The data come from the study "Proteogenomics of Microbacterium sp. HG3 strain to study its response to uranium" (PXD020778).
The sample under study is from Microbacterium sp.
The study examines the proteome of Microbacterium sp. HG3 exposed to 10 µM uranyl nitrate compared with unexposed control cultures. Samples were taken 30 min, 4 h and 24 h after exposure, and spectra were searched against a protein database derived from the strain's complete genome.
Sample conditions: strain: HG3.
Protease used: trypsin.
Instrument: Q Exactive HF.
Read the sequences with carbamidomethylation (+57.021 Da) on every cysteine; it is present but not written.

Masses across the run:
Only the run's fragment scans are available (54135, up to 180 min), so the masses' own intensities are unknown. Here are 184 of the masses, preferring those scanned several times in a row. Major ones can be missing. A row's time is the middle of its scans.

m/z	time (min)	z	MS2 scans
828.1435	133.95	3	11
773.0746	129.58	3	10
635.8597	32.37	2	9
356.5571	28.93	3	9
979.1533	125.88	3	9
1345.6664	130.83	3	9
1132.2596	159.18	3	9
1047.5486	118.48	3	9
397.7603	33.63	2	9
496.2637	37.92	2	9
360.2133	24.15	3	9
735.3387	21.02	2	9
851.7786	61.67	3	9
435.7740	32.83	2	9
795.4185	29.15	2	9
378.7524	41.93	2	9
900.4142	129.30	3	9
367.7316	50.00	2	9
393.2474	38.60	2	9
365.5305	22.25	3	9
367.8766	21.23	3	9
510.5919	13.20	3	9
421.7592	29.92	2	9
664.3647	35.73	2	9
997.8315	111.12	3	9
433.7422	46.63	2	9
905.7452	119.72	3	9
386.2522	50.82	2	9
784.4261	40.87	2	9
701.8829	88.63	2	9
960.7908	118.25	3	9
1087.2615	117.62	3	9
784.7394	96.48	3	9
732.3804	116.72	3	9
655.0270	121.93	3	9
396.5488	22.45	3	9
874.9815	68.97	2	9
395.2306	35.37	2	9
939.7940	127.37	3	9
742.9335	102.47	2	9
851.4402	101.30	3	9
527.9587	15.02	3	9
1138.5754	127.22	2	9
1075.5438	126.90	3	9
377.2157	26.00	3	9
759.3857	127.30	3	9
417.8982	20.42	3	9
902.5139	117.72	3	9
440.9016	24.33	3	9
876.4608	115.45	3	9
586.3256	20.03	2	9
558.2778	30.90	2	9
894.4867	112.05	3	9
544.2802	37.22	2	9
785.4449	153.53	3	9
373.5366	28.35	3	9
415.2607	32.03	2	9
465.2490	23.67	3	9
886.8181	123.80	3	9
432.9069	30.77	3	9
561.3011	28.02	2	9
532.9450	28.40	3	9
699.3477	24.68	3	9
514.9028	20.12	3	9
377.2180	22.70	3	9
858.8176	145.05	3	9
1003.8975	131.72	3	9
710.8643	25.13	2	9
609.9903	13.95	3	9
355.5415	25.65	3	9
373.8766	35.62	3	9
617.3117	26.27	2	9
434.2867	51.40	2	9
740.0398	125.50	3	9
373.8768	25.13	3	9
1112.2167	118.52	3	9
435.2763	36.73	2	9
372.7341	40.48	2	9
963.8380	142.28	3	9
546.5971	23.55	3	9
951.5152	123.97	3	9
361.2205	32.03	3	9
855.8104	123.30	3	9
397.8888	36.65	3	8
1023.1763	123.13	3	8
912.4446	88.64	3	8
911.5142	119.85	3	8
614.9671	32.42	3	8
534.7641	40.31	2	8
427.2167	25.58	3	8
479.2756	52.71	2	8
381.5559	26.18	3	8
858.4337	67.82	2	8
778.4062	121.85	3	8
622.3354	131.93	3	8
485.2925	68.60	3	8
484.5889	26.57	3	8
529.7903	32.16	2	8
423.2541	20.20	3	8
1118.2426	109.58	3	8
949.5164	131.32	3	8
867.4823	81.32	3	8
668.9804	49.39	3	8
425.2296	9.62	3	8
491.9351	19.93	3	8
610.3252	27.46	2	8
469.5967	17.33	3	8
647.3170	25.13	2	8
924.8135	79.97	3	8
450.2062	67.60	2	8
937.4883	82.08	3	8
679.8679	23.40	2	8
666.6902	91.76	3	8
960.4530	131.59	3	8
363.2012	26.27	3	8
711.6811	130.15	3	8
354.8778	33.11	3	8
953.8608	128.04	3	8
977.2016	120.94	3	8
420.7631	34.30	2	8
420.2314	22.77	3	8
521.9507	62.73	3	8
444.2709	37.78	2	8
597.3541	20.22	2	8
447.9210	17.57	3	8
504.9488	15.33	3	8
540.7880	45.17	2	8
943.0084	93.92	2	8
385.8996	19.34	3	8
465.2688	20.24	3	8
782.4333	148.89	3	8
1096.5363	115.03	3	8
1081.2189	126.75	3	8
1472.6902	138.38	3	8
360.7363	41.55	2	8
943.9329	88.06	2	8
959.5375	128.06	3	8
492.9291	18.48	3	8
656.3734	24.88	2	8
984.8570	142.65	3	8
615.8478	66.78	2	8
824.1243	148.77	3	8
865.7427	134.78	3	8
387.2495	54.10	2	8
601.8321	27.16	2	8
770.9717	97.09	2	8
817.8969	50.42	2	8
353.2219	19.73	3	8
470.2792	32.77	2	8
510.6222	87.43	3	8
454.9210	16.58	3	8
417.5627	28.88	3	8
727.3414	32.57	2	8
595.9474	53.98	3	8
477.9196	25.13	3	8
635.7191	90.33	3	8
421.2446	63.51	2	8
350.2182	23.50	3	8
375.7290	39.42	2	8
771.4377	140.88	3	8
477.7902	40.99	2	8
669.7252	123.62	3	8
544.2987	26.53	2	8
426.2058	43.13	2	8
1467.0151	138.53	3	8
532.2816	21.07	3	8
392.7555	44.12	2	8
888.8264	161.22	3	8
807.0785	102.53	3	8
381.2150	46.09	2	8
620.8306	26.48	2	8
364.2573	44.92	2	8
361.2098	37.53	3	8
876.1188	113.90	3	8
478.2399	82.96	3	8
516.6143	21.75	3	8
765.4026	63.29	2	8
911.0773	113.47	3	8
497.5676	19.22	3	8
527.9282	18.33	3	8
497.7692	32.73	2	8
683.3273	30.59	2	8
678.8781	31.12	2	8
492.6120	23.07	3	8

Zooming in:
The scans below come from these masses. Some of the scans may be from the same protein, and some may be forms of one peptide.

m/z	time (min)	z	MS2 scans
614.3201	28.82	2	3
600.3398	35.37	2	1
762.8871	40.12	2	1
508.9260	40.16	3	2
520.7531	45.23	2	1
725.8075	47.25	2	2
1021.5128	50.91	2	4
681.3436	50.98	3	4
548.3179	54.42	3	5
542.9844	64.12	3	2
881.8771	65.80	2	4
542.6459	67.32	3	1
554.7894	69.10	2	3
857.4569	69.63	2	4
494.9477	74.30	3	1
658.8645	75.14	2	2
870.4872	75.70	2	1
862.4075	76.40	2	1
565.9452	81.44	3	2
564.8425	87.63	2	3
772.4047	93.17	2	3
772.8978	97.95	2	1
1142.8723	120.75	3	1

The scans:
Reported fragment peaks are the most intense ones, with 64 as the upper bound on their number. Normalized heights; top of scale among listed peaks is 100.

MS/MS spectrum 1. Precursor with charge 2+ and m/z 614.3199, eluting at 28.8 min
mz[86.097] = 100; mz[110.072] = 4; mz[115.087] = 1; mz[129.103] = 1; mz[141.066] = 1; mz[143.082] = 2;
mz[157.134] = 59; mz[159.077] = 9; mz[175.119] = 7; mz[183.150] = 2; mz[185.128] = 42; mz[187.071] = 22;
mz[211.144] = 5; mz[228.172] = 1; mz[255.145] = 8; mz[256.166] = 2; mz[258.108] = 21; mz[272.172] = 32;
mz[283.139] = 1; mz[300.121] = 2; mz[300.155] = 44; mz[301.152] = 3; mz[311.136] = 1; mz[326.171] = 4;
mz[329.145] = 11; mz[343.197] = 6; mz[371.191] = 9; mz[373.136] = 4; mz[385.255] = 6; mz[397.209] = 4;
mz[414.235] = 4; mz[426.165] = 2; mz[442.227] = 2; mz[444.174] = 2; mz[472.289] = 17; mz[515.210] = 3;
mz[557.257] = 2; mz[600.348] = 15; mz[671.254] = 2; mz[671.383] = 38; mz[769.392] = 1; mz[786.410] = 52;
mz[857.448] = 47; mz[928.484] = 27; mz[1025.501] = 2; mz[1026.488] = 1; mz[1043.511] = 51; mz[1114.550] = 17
Candidates:
- LADAADAQSLPR: confident, 99%
Marked peaks: 86.10 -> imm. L/I; 115.09 -> internal AA-CO; 143.08 -> internal AA; 157.13 -> a(2)+; 159.08 -> internal AD-CO; 175.12 -> y(1)+; 183.15 -> internal LP-CO; 185.13 -> b(2)+; 187.07 -> internal AD; 211.14 -> internal LP; 255.15 -> y(2)-NH3+; 258.11 -> internal ADA; 272.17 -> y(2)+; 300.16 -> b(3)+; 329.15 -> internal ADAA; 343.20 -> a(4)+; 371.19 -> b(4)+; 373.14 -> internal DAAD; 385.26 -> y(3)+; 414.24 -> a(5)+; 442.23 -> b(5)+; 472.29 -> y(4)+; 557.26 -> b(6)+; 600.35 -> y(5)+; 671.38 -> y(6)+; 786.41 -> y(7)+; 857.45 -> y(8)+; 928.48 -> y(9)+; 1025.50 -> y(10)-H2O+; 1026.49 -> y(10)-NH3+; 1043.51 -> y(10)+; 1114.55 -> y(11)+

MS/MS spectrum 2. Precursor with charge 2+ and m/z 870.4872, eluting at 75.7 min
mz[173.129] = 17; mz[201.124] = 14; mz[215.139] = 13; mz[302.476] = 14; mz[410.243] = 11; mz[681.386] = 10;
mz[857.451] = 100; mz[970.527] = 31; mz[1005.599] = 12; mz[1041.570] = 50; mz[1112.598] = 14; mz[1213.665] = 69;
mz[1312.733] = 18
Candidates:
- TLAAAVTAALPGAEVTGAR: probable, 90%
Marked peaks: 173.13 -> internal VT-CO; 201.12 -> internal VT; 215.14 -> b(2)+; 410.24 -> b(5)-H2O+; 681.39 -> b(8)-H2O+; 857.45 -> y(9)+; 970.53 -> y(10)+; 1041.57 -> y(11)+; 1112.60 -> y(12)+; 1213.67 -> y(13)+; 1312.73 -> y(14)+

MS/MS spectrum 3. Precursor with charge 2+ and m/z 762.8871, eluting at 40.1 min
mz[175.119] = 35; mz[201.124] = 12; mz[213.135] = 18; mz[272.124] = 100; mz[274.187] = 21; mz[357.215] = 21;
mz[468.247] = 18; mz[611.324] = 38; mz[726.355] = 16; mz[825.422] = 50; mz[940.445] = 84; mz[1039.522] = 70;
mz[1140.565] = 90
Candidates:
- VGDLTVDVDAHEVR: confident, 99%
Marked peaks: 175.12 -> y(1)+; 201.12 -> internal TV; 272.12 -> b(3)+; 274.19 -> y(2)+; 468.25 -> b(5)-H2O+; 611.32 -> y(5)+; 726.36 -> y(6)+; 825.42 -> y(7)+; 940.45 -> y(8)+; 1039.52 -> y(9)+; 1140.57 -> y(10)+

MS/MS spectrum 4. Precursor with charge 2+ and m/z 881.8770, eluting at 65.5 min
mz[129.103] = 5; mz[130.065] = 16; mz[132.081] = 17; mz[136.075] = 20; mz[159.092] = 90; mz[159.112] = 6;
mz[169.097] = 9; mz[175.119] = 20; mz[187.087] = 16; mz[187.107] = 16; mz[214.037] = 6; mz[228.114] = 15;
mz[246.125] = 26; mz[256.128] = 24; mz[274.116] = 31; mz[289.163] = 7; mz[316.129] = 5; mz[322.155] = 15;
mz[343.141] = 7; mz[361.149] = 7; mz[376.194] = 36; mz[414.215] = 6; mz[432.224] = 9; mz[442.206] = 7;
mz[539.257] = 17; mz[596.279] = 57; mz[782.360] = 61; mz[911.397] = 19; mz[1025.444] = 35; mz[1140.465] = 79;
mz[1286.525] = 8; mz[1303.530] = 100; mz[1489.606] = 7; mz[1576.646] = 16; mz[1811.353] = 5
Candidates:
- VSSWYDNEWGYSNR: confident, 99%
Marked peaks: 136.08 -> imm. Y; 159.09 -> imm. W; 159.11 -> a(2)+; 169.10 -> b(2)-H2O+; 175.12 -> y(1)+; 187.11 -> b(2)+; 246.13 -> internal SW-CO; 256.13 -> b(3)-H2O+; 274.12 -> internal SW; 289.16 -> y(2)+; 316.13 -> internal EW; 343.14 -> internal SSW-H2O; 361.15 -> internal SSW; 376.19 -> y(3)+; 442.21 -> b(4)-H2O+; 539.26 -> y(4)+; 596.28 -> y(5)+; 782.36 -> y(6)+; 911.40 -> y(7)+; 1025.44 -> y(8)+; 1140.47 -> y(9)+; 1303.53 -> y(10)+; 1489.61 -> y(11)+; 1576.65 -> y(12)+

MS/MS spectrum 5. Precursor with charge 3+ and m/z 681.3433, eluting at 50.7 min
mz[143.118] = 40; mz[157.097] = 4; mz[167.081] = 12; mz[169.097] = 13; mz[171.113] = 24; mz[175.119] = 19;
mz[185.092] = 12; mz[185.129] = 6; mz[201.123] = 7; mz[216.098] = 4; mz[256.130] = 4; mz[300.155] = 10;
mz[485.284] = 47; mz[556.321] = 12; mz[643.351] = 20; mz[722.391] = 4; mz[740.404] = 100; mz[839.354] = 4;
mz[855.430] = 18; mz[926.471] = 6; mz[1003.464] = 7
Candidates:
- AVSDSSQLSGALADPSAPAAAR: probable, 90%
Marked peaks: 143.12 -> a(2)+; 157.10 -> internal PS-CO; 167.08 -> internal PS-H2O; 169.10 -> internal AP; 171.11 -> b(2)+; 175.12 -> y(1)+; 185.09 -> internal PS; 185.13 -> internal AL; 201.12 -> internal LS; 216.10 -> internal SQ; 256.13 -> internal PSA; 300.16 -> internal LAD; 485.28 -> y(5)+; 556.32 -> y(6)+; 643.35 -> y(7)+; 722.39 -> y(8)-H2O+; 740.40 -> y(8)+; 855.43 -> y(9)+; 926.47 -> y(10)+; 1003.46 -> b(11)+

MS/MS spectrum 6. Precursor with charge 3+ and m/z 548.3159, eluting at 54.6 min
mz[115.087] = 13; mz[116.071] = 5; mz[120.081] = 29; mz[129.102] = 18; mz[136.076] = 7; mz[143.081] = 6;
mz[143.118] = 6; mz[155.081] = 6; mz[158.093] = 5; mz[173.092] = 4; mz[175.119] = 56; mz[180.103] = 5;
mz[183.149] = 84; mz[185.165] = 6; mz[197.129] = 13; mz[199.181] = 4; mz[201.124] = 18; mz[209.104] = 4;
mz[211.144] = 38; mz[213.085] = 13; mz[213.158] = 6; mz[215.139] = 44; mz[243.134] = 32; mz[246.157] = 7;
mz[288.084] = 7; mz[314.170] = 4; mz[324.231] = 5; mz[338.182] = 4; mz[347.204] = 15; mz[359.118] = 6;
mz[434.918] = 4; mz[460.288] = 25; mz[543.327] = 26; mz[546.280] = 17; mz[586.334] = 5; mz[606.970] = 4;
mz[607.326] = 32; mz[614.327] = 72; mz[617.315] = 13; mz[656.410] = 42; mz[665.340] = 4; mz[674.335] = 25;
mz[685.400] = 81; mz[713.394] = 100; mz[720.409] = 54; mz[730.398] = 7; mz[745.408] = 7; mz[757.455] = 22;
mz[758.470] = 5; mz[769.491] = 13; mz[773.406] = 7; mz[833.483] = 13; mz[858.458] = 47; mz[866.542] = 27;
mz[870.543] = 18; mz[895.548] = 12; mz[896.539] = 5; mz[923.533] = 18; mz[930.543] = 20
Candidates:
- IRAESGVPIIM(+15.99)LTAR: likely, 75%
- IRAESGVPILM(+15.99)LTAR: unlikely, 25%
Leucine and isoleucine cannot be told apart here.
Marked peaks (top candidate): 158.09 -> y(1)-NH3+; 175.12 -> y(1)+; 246.16 -> y(2)+; 324.23 -> internal PII; 347.20 -> y(3)+; 460.29 -> y(4)+; 543.33 -> y(5)-CH4SO+; 586.33 -> a(6)+; 607.33 -> y(5)+; 614.33 -> b(6)+; 656.41 -> y(6)-CH4SO+; 685.40 -> a(7)+; 713.39 -> b(7)+; 720.41 -> y(6)+; 769.49 -> y(7)-CH4SO+; 866.54 -> y(8)-CH4SO+; 923.53 -> b(9)+; 930.54 -> y(8)+
Probable second peptide in the scan: RFGGQQVLAGEIIVR, charge 3, m/z 548.32; its peaks: 546.28 -> b(5)+; 674.34 -> b(6)+; 757.46 -> y(7)+; 773.41 -> b(7)+; 870.54 -> y(8)+

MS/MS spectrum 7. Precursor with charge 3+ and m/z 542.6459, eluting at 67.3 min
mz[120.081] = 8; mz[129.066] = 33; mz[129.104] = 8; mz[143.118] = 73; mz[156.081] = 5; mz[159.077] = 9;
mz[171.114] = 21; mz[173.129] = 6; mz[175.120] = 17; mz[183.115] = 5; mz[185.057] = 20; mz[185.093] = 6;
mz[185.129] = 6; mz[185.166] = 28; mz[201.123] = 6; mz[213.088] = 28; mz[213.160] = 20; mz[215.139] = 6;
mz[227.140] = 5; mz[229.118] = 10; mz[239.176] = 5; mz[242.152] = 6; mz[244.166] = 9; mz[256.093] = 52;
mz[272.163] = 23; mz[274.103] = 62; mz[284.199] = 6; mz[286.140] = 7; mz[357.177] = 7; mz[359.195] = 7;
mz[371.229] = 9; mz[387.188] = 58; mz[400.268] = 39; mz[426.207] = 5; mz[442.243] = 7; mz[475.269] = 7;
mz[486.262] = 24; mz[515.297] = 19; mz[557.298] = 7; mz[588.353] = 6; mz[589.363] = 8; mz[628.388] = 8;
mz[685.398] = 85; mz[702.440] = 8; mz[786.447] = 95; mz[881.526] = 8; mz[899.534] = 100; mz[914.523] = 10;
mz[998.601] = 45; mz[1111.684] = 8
Candidates:
- AGIDSALVLTGIDRPK: confident, 99%
Marked peaks: 129.07 -> b(2)+; 129.10 -> y(1)-H2O+; 143.12 -> internal GI-CO; 159.08 -> internal SA; 171.11 -> internal GI; 185.13 -> internal AL; 185.17 -> internal LV-CO; 201.12 -> internal ID-CO; 213.16 -> internal LV; 215.14 -> internal LT; 227.14 -> y(2)-NH3+; 229.12 -> internal ID; 242.15 -> b(3)+; 244.17 -> y(2)+; 256.09 -> internal DSA-H2O; 272.16 -> internal SAL; 274.10 -> internal DSA; 284.20 -> internal ALV; 286.14 -> internal GID; 357.18 -> b(4)+; 371.23 -> internal SALV; 387.19 -> internal IDSA; 400.27 -> y(3)+; 442.24 -> internal GIDR; 515.30 -> y(4)+; 628.39 -> y(5)+; 685.40 -> y(6)+; 786.45 -> y(7)+; 881.53 -> y(8)-H2O+; 899.53 -> y(8)+; 998.60 -> y(9)+; 1111.68 -> y(10)+

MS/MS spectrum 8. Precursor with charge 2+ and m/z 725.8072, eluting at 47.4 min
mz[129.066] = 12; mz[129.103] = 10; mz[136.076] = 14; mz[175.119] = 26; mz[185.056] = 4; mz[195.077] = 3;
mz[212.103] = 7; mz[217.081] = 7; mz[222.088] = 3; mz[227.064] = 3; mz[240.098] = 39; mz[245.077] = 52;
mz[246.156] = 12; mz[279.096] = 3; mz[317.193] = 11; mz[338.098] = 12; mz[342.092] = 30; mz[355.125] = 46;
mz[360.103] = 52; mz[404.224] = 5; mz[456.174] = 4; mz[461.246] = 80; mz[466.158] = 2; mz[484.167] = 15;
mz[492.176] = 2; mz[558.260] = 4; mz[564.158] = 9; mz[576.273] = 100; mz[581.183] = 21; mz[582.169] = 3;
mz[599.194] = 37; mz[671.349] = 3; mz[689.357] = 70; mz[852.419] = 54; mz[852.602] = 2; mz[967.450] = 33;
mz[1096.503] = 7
Candidates:
- (-17.03)-QQDEDYIDGSAAR: confident, 99%
Marked peaks: 136.08 -> imm. Y; 175.12 -> y(1)+; 212.10 -> a(2)+; 217.08 -> internal DE-CO; 222.09 -> b(2)-H2O+; 227.06 -> internal DE-H2O; 240.10 -> b(2)+; 245.08 -> internal DE; 246.16 -> y(2)+; 279.10 -> internal DY; 317.19 -> y(3)+; 338.10 -> b(3)-NH3+; 342.09 -> internal DED-H2O; 355.13 -> b(3)+; 360.10 -> internal DED; 404.22 -> y(4)+; 456.17 -> a(4)+; 461.25 -> y(5)+; 466.16 -> b(4)-H2O+; 484.17 -> b(4)+; 558.26 -> y(6)-H2O+; 576.27 -> y(6)+; 581.18 -> b(5)-H2O+; 582.17 -> b(5)-NH3+; 599.19 -> b(5)+; 671.35 -> y(7)-H2O+; 689.36 -> y(7)+; 852.42 -> y(8)+; 967.45 -> y(9)+

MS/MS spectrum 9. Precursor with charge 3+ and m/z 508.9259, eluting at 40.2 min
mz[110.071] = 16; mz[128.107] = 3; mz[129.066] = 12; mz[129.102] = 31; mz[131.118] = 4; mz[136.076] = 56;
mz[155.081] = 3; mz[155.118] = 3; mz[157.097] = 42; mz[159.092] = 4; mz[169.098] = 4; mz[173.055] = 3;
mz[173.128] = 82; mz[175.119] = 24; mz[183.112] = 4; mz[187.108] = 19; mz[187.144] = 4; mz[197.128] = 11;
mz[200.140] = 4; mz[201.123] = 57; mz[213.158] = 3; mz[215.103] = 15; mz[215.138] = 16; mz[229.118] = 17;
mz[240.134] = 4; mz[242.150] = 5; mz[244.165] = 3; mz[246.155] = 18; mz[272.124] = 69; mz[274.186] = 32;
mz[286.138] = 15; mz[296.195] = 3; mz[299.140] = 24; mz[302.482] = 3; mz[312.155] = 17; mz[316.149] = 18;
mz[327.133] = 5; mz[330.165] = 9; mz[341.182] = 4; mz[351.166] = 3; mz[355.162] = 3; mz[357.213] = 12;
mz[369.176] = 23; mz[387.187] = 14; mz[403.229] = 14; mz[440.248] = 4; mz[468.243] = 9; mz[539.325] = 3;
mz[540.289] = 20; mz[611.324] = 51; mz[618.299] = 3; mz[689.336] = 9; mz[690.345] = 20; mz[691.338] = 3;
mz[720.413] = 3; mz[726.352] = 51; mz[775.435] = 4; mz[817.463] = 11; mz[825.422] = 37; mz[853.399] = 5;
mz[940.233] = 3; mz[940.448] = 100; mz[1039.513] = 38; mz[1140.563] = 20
Same neutral mass as scan 3, at another charge and at about the same time. The peaks in common include scan 3's y(1)+, y(2)+, y(5)+, y(6)+, y(7)+, y(8)+, y(9)+ and y(10)+.
Candidates:
- VGDLTVDVDAHEVR: confident, 99%
Marked peaks: 110.07 -> imm. H; 129.10 -> a(2)+; 157.10 -> b(2)+; 173.06 -> internal GD; 173.13 -> internal TV-CO; 175.12 -> y(1)+; 183.11 -> internal TV-H2O; 187.11 -> internal VD-CO; 187.14 -> internal LT-CO; 197.13 -> internal LT-H2O; 201.12 -> internal TV; 215.10 -> internal VD; 215.14 -> internal LT; 229.12 -> internal DL; 272.12 -> b(3)+; 274.19 -> y(2)+; 286.14 -> internal GDL; 312.16 -> internal DLT-H2O; 316.15 -> internal TVD; 330.17 -> internal DLT; 355.16 -> y(6)-NH3++; 387.19 -> internal GDLT; 403.23 -> y(3)+; 468.24 -> b(5)-H2O+; 540.29 -> y(4)+; 611.32 -> y(5)+; 726.35 -> y(6)+; 825.42 -> y(7)+; 940.45 -> y(8)+; 1039.51 -> y(9)+; 1140.56 -> y(10)+

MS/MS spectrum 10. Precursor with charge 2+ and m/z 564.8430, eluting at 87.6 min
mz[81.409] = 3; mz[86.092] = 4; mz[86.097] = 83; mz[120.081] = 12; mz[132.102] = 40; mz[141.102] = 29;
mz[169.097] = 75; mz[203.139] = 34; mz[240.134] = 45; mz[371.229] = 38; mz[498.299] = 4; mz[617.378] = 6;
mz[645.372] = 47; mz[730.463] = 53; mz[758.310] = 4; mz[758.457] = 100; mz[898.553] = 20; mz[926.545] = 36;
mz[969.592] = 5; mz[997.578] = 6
Candidates:
- RVEIFIPAAL: confident, 99%
Marked peaks: 86.10 -> imm. L/I; 120.08 -> imm. F; 132.10 -> y(1)+; 141.10 -> internal PA-CO; 169.10 -> internal PA; 203.14 -> y(2)+; 240.13 -> internal PAA; 371.23 -> y(4)+; 498.30 -> b(4)+; 617.38 -> a(5)+; 645.37 -> b(5)+; 730.46 -> a(6)+; 758.46 -> b(6)+; 898.55 -> a(8)+; 926.55 -> b(8)+; 969.59 -> a(9)+; 997.58 -> b(9)+

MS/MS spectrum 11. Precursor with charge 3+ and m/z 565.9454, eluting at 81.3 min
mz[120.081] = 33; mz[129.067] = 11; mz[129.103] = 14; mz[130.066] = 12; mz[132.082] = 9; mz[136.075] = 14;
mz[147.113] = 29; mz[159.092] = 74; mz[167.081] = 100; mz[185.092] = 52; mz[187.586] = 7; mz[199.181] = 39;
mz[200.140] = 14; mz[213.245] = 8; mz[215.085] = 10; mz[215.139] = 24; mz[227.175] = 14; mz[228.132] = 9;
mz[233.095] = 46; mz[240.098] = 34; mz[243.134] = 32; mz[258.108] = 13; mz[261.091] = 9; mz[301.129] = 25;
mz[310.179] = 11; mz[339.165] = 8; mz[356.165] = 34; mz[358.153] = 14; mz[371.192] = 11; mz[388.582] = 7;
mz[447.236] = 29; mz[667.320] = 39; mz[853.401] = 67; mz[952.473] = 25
Candidates:
- EMLLEQVWGYHYK: confident, 99%
Marked peaks: 129.10 -> y(1)-H2O+; 136.08 -> imm. Y; 147.11 -> y(1)+; 159.09 -> imm. W; 199.18 -> internal LL-CO; 215.14 -> internal LE-CO; 227.18 -> internal LL; 233.10 -> a(2)+; 240.10 -> internal EQ-H2O; 243.13 -> internal LE; 258.11 -> internal EQ; 261.09 -> b(2)+; 301.13 -> internal YH; 310.18 -> y(2)+; 356.17 -> b(3)-H2O+; 358.15 -> internal GYH; 371.19 -> internal LEQ; 447.24 -> y(3)+; 667.32 -> y(5)+; 853.40 -> y(6)+; 952.47 -> y(7)+

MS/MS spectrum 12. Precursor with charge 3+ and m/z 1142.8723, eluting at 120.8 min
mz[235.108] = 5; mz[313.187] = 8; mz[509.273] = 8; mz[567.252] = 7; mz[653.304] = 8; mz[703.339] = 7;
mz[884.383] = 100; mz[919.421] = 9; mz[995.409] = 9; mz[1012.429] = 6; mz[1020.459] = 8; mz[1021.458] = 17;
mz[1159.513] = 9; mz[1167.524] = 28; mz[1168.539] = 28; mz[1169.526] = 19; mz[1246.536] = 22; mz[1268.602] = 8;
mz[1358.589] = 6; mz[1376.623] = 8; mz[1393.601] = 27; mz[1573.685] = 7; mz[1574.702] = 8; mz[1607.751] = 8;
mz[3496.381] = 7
Candidates: not identified

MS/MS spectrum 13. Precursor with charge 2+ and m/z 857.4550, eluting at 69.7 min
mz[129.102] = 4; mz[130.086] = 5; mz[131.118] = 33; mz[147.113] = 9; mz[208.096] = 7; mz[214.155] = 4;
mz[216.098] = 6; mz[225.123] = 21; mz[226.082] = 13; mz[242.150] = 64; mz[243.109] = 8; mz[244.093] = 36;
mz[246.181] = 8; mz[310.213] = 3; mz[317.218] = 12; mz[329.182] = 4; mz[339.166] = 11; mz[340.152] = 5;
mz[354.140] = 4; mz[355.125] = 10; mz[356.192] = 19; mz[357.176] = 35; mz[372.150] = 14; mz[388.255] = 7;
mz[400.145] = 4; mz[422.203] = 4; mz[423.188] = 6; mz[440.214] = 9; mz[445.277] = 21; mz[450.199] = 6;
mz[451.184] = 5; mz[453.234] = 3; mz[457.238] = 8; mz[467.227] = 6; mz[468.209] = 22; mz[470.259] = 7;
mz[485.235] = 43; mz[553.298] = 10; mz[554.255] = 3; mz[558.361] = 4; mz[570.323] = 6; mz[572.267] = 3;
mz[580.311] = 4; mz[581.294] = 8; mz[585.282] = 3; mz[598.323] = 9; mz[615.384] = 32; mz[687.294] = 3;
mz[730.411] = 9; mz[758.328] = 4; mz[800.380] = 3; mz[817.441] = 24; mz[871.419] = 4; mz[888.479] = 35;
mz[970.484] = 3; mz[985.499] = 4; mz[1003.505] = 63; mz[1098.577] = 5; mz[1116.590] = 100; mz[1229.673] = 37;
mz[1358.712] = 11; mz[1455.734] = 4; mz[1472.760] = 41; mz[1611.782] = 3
Candidates: no reliable match

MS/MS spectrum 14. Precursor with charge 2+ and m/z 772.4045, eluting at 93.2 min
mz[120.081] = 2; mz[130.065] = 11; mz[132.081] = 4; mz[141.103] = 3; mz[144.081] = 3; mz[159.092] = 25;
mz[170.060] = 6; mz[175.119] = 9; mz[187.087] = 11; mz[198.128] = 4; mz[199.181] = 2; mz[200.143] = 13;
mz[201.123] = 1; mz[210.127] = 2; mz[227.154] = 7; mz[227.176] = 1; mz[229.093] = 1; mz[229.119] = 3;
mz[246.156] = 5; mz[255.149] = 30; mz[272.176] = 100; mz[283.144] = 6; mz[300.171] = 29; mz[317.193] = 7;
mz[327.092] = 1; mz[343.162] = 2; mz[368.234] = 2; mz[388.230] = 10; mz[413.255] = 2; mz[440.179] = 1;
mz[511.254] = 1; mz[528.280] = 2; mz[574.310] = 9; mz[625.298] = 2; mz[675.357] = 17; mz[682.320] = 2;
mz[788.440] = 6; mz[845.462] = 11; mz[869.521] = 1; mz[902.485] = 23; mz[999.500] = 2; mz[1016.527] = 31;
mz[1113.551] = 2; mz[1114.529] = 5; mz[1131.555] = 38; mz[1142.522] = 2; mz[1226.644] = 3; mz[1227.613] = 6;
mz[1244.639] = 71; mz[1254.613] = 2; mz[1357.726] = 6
Candidates:
- WILDNGGLTWAAAR: confident, 99%
Marked peaks: 159.09 -> imm. W; 175.12 -> y(1)+; 199.18 -> internal IL-CO; 201.12 -> internal LD-CO; 227.18 -> internal IL; 229.09 -> internal NGG; 229.12 -> internal LD; 246.16 -> y(2)+; 272.18 -> a(2)+; 300.17 -> b(2)+; 317.19 -> y(3)+; 343.16 -> internal LDN; 388.23 -> y(4)+; 413.26 -> b(3)+; 528.28 -> b(4)+; 574.31 -> y(5)+; 625.30 -> b(5)-NH3+; 675.36 -> y(6)+; 682.32 -> b(6)-NH3+; 788.44 -> y(7)+; 845.46 -> y(8)+; 902.49 -> y(9)+; 999.50 -> y(10)-NH3+; 1016.53 -> y(10)+; 1113.55 -> y(11)-H2O+; 1114.53 -> y(11)-NH3+; 1131.56 -> y(11)+; 1227.61 -> b(11)+; 1244.64 -> y(12)+; 1357.73 -> y(13)+

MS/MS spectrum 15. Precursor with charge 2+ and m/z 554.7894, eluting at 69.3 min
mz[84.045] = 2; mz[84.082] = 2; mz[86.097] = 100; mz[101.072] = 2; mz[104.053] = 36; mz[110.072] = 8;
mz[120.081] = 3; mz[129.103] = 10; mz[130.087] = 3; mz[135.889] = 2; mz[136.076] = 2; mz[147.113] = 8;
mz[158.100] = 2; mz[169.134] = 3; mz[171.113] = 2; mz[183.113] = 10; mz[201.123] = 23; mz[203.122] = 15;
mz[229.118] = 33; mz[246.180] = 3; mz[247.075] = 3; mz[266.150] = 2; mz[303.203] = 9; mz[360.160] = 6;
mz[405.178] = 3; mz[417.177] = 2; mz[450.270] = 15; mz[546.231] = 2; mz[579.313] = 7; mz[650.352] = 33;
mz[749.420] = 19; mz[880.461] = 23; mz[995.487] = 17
Candidates:
- IDMVAEFGVK: confident, 99%
Marked peaks: 84.05 -> imm. E-H2O; 84.08 -> imm. K-NH3; 86.10 -> imm. L/I; 104.05 -> imm. M; 120.08 -> imm. F; 129.10 -> y(1)-H2O+; 130.09 -> y(1)-NH3+; 147.11 -> y(1)+; 171.11 -> internal VA; 201.12 -> a(2)+; 229.12 -> b(2)+; 246.18 -> y(2)+; 247.08 -> internal DM; 303.20 -> y(3)+; 360.16 -> b(3)+; 405.18 -> internal AEFG; 417.18 -> internal DMVA; 450.27 -> y(4)+; 579.31 -> y(5)+; 650.35 -> y(6)+; 749.42 -> y(7)+; 880.46 -> y(8)+; 995.49 -> y(9)+

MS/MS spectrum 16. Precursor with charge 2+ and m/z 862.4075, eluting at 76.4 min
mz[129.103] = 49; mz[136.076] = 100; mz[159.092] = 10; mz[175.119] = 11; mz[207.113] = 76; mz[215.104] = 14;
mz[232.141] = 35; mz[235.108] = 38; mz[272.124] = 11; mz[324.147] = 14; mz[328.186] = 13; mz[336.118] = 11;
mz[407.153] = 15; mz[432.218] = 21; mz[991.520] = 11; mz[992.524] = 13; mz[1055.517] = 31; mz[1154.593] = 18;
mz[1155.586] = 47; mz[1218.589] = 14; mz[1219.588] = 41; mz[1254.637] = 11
Candidates:
- AYGDVYSYM(+15.99)LLAEGR: confident, 99%
Marked peaks: 136.08 -> imm. Y; 175.12 -> y(1)+; 207.11 -> a(2)+; 215.10 -> internal DV; 232.14 -> y(2)+; 235.11 -> b(2)+; 272.12 -> internal GDV; 336.12 -> internal YGD; 407.15 -> b(4)+; 432.22 -> y(4)+; 991.52 -> y(9)-CH4SO+; 992.52 -> y(9)-CH4SO+ iso1; 1055.52 -> y(9)+; 1154.59 -> y(10)-CH4SO+; 1218.59 -> y(10)+

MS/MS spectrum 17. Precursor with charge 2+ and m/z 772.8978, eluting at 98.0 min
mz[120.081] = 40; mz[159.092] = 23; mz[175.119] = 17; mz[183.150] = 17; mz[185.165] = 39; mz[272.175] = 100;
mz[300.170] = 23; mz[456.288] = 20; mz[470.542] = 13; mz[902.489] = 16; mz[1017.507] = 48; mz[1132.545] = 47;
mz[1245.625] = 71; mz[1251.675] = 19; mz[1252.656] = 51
Compared with scan 14, this peptide measures about 0.99 Da heavier. Recurring here: that scan's b(2)+, y(1)+ and y(9)+. Shifted by that mass: scan 14's y(10)+ to 1017.51, y(11)+ to 1132.55, y(12)+ to 1245.63.
Candidates:
- WILDN(+0.98)GGLTWAAAR: probable, 90%
Marked peaks: 159.09 -> imm. W; 175.12 -> y(1)+; 272.18 -> a(2)+; 300.17 -> b(2)+; 902.49 -> y(9)+; 1017.51 -> y(10)+; 1132.55 -> y(11)+; 1245.63 -> y(12)+

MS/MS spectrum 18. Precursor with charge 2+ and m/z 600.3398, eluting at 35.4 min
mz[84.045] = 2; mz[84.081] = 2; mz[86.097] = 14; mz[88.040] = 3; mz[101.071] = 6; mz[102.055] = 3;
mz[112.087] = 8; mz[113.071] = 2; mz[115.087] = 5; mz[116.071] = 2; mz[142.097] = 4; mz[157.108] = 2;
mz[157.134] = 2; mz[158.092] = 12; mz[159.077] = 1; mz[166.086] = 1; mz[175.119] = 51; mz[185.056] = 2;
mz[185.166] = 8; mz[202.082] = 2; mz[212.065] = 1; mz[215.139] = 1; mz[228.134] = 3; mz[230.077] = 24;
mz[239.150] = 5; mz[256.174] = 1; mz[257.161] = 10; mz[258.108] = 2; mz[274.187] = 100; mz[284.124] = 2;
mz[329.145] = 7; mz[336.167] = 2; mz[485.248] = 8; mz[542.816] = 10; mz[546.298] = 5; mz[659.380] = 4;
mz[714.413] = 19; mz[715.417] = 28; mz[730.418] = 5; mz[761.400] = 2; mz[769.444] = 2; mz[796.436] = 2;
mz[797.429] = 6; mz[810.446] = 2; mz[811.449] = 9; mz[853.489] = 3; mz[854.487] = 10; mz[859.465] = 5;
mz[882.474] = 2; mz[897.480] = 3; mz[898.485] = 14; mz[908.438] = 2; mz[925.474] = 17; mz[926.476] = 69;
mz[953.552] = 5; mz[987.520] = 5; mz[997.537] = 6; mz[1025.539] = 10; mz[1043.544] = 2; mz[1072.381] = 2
Candidates:
- IVQEALSNAVR: confident, 99%
Marked peaks: 84.05 -> imm. E-H2O; 86.10 -> imm. L/I; 101.07 -> imm. Q; 102.06 -> imm. E; 112.09 -> imm. R-NH3; 157.11 -> y(1)-H2O+; 158.09 -> y(1)-NH3+; 175.12 -> y(1)+; 185.17 -> a(2)+; 202.08 -> internal SN; 228.13 -> internal VQ; 257.16 -> y(2)-NH3+; 258.11 -> internal QE; 274.19 -> y(2)+; 329.15 -> internal QEA; 546.30 -> y(5)+; 659.38 -> y(6)+; 730.42 -> y(7)+; 859.47 -> y(8)+; 987.52 -> y(9)+

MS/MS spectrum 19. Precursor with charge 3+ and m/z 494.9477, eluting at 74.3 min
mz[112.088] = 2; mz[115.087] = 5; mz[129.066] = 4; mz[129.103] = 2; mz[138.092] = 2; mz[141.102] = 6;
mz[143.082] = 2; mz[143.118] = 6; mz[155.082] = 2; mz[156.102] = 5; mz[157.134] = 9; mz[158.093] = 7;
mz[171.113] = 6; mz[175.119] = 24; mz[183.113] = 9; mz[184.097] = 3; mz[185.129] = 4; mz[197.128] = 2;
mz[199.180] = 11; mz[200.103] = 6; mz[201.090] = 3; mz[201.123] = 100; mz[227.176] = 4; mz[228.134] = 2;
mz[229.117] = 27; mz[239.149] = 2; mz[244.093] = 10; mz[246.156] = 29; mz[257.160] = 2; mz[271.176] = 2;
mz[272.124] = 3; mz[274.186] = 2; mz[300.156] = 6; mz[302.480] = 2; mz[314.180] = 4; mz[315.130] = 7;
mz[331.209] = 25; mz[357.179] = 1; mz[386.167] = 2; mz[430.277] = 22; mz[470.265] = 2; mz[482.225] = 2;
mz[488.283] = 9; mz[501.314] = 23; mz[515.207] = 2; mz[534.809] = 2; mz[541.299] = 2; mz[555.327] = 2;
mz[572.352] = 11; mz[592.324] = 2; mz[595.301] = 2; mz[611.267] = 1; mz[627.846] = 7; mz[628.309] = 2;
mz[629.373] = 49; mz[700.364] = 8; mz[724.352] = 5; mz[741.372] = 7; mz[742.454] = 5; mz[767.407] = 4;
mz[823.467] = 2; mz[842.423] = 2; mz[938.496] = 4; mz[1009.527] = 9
Candidates:
- LLNEAAEIGAAVGVR: confident, 99%
Marked peaks: 112.09 -> imm. R-NH3; 158.09 -> y(1)-NH3+; 175.12 -> y(1)+; 199.18 -> a(2)+; 200.10 -> internal GAA; 227.18 -> b(2)+; 228.13 -> internal AVG; 257.16 -> y(2)-NH3+; 272.12 -> internal EAA; 274.19 -> y(2)+; 300.16 -> internal EIG; 314.18 -> y(3)-NH3+; 315.13 -> internal NEA; 331.21 -> y(3)+; 357.18 -> internal LNE; 386.17 -> internal NEAA; 430.28 -> y(4)+; 470.27 -> b(4)+; 501.31 -> y(5)+; 541.30 -> b(5)+; 555.33 -> y(6)-NH3+; 572.35 -> y(6)+; 629.37 -> y(7)+; 724.35 -> b(7)-NH3+; 741.37 -> b(7)+; 742.45 -> y(8)+

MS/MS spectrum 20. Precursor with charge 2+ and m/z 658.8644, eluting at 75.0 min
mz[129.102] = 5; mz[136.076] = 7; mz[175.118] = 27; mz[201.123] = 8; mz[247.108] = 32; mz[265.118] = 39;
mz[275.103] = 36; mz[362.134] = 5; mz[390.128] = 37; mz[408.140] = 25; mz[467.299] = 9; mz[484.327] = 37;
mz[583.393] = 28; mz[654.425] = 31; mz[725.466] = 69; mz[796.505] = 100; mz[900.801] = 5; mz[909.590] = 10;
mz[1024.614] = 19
Candidates:
- EYDIAAAVPIVR: confident, 99%
Marked peaks: 136.08 -> imm. Y; 175.12 -> y(1)+; 265.12 -> a(2)+; 275.10 -> b(2)-H2O+; 390.13 -> b(3)-H2O+; 408.14 -> b(3)+; 467.30 -> y(4)-NH3+; 484.33 -> y(4)+; 583.39 -> y(5)+; 654.43 -> y(6)+; 725.47 -> y(7)+; 796.51 -> y(8)+; 909.59 -> y(9)+; 1024.61 -> y(10)+

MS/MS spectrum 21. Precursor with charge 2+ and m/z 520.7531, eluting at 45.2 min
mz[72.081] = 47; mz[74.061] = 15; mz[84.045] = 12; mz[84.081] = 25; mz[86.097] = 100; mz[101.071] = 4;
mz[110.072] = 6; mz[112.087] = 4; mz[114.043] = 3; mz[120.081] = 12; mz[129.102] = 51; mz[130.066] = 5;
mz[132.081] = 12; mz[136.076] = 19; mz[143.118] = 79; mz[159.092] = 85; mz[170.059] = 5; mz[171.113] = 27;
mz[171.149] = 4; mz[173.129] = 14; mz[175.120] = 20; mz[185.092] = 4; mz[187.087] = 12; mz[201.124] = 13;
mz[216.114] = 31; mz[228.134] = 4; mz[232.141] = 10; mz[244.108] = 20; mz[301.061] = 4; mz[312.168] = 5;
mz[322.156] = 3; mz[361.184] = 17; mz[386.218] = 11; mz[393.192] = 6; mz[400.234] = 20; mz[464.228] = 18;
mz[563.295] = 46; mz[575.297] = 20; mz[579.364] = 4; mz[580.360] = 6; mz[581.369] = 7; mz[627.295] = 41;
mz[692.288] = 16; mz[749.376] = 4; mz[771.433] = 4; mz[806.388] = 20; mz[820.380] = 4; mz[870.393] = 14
Candidates:
- GLGWYAAM(+15.99)R: confident, 99%
Marked peaks: 86.10 -> imm. L/I; 112.09 -> imm. R-NH3; 136.08 -> imm. Y; 143.12 -> a(2)+; 159.09 -> imm. W; 171.11 -> b(2)+; 175.12 -> y(1)+; 216.11 -> internal GW-CO; 228.13 -> b(3)+; 244.11 -> internal GW; 322.16 -> y(2)+; 393.19 -> y(3)+; 400.23 -> y(4)-CH4SO+; 464.23 -> y(4)+; 563.30 -> y(5)-CH4SO+; 627.30 -> y(5)+; 749.38 -> y(6)-CH4SO+; 870.39 -> y(7)+

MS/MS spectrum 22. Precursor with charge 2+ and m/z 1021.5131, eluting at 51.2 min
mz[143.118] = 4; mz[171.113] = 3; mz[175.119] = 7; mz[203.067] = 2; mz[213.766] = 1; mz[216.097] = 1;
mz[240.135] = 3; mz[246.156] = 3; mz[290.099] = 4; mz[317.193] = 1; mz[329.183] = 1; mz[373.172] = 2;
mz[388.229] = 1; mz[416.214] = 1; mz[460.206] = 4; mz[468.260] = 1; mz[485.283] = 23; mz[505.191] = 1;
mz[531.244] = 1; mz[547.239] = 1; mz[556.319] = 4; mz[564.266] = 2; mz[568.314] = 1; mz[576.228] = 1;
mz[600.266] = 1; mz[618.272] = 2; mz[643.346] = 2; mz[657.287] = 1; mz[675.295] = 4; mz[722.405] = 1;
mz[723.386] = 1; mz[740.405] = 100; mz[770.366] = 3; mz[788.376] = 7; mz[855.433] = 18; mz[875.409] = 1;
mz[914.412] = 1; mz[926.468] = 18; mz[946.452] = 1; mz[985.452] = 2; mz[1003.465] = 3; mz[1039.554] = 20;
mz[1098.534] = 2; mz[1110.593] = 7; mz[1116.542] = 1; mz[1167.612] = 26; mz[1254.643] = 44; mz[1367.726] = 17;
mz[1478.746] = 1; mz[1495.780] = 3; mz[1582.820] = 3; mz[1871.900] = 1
The same neutral mass as scan 5, at another charge. The peaks in common include that scan's b(11)+, y(1)+, y(5)+, y(6)+, y(7)+, y(8)+, y(9)+ and y(10)+.
Candidates:
- AVSDSSQLSGALADPSAPAAAR: confident, 99%
Marked peaks: 143.12 -> a(2)+; 171.11 -> b(2)+; 175.12 -> y(1)+; 203.07 -> internal SD; 216.10 -> internal SQ; 240.14 -> b(3)-H2O+; 246.16 -> y(2)+; 290.10 -> internal SDS; 317.19 -> y(3)+; 329.18 -> internal SQL; 373.17 -> b(4)+; 388.23 -> y(4)+; 416.21 -> internal SSQL; 460.21 -> b(5)+; 468.26 -> y(5)-NH3+; 485.28 -> y(5)+; 547.24 -> b(6)+; 556.32 -> y(6)+; 643.35 -> y(7)+; 657.29 -> b(7)-H2O+; 675.30 -> b(7)+; 740.41 -> y(8)+; 770.37 -> b(8)-H2O+; 788.38 -> b(8)+; 855.43 -> y(9)+; 875.41 -> b(9)+; 926.47 -> y(10)+; 985.45 -> b(11)-H2O+; 1003.47 -> b(11)+; 1039.55 -> y(11)+; 1098.53 -> b(12)-H2O+; 1110.59 -> y(12)+; 1116.54 -> b(12)+; 1167.61 -> y(13)+; 1254.64 -> y(14)+; 1367.73 -> y(15)+; 1478.75 -> y(16)-NH3+; 1495.78 -> y(16)+; 1582.82 -> y(17)+; 1871.90 -> y(20)+

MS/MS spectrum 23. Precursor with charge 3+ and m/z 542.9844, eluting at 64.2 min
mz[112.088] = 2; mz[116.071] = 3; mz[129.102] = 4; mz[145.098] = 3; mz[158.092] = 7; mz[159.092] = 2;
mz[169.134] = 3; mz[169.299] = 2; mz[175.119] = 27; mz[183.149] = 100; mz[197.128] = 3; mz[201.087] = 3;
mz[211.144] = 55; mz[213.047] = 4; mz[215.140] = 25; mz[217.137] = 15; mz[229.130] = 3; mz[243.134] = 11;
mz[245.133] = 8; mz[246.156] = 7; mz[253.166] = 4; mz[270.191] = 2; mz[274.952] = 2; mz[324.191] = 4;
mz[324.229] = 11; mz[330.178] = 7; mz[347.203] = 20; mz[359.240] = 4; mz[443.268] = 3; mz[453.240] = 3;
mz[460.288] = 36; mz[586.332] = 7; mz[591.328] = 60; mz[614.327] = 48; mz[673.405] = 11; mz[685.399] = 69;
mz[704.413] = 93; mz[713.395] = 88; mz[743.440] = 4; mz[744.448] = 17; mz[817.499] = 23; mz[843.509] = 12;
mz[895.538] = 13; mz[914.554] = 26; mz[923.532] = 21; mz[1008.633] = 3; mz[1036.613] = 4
Candidates:
- IRAESGVPIIMLTAR: likely, 75%
- IRAESGVPILMLTAR: unlikely, 25%
Leucine and isoleucine cannot be told apart here.
Marked peaks (top candidate): 112.09 -> imm. R-NH3; 158.09 -> y(1)-NH3+; 169.13 -> internal VP-CO; 175.12 -> y(1)+; 183.15 -> internal PI-CO; 197.13 -> internal VP; 201.09 -> internal AE; 211.14 -> internal PI; 215.14 -> internal LT; 217.14 -> internal IM-CO; 229.13 -> y(2)-NH3+; 245.13 -> internal IM; 246.16 -> y(2)+; 253.17 -> b(2)-NH3+; 270.19 -> b(2)+; 324.23 -> internal PII; 330.18 -> y(3)-NH3+; 347.20 -> y(3)+; 460.29 -> y(4)+; 586.33 -> a(6)+; 591.33 -> y(5)+; 614.33 -> b(6)+; 685.40 -> a(7)+; 704.41 -> y(6)+; 713.40 -> b(7)+; 817.50 -> y(7)+; 895.54 -> a(9)+; 914.55 -> y(8)+; 923.53 -> b(9)+; 1036.61 -> b(10)+

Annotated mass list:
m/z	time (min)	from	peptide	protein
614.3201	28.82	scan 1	LADAADAQSLPR	Histidinol-phosphatase (A0AAJ5SGY7)
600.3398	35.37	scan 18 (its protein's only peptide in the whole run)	IVQEALSNAVR	histidine kinase (A0AAD4A0F2) (rests on one peptide)
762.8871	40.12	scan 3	VGDLTVDVDAHEVR	mtrA
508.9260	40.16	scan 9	VGDLTVDVDAHEVR	mtrA
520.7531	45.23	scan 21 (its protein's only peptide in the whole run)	GLGWYAAM(+15.99)R	Membrane protein (A0A147F141) (rests on one peptide)
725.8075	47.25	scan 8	(-17.03)-QQDEDYIDGSAAR	-
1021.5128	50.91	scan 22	AVSDSSQLSGALADPSAPAAAR	-
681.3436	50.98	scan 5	AVSDSSQLSGALADPSAPAAAR	-
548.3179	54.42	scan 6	IRAESGVPIIM(+15.99)LTAR (I or L uncertain)	mtrA
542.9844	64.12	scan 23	IRAESGVPIIMLTAR (I or L uncertain)	mtrA
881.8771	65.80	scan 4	VSSWYDNEWGYSNR	gap
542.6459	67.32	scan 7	AGIDSALVLTGIDRPK	-
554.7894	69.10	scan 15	IDMVAEFGVK	Histidinol-phosphatase (A0AAJ5SGY7)
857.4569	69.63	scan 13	unassigned	-
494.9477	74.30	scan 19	LLNEAAEIGAAVGVR	-
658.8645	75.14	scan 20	EYDIAAAVPIVR	Histidinol-phosphatase (A0AAJ5SGY7)
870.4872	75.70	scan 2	TLAAAVTAALPGAEVTGAR	Aminoglycoside phosphotransferase domain-containing protein (A0AAJ5SK17)
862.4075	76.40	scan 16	AYGDVYSYM(+15.99)LLAEGR	Histidinol-phosphatase (A0AAJ5SGY7)
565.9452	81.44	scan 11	EMLLEQVWGYHYK	mtrA
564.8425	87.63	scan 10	RVEIFIPAAL	-
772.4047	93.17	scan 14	WILDNGGLTWAAAR	-
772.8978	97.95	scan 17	WILDN(+0.98)GGLTWAAAR	-
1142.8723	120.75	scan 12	unassigned	-

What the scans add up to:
- Scans 1, 15, 16 and 20: 4 peptides of Histidinol-phosphatase (PWF71_09480, A0AAJ5SGY7, Microbacterium maritypicum). These scans cover residues 20-31 and 192-228 of its 265 residues.
- Scans 3, 6, 9, 11 and 23: 3 peptides of DNA-binding response regulator MtrA (mtrA, A0A4Y4B8L0, Microbacterium maritypicum). These scans cover residues 68-82, 130-143 and 173-185 of its 226 residues.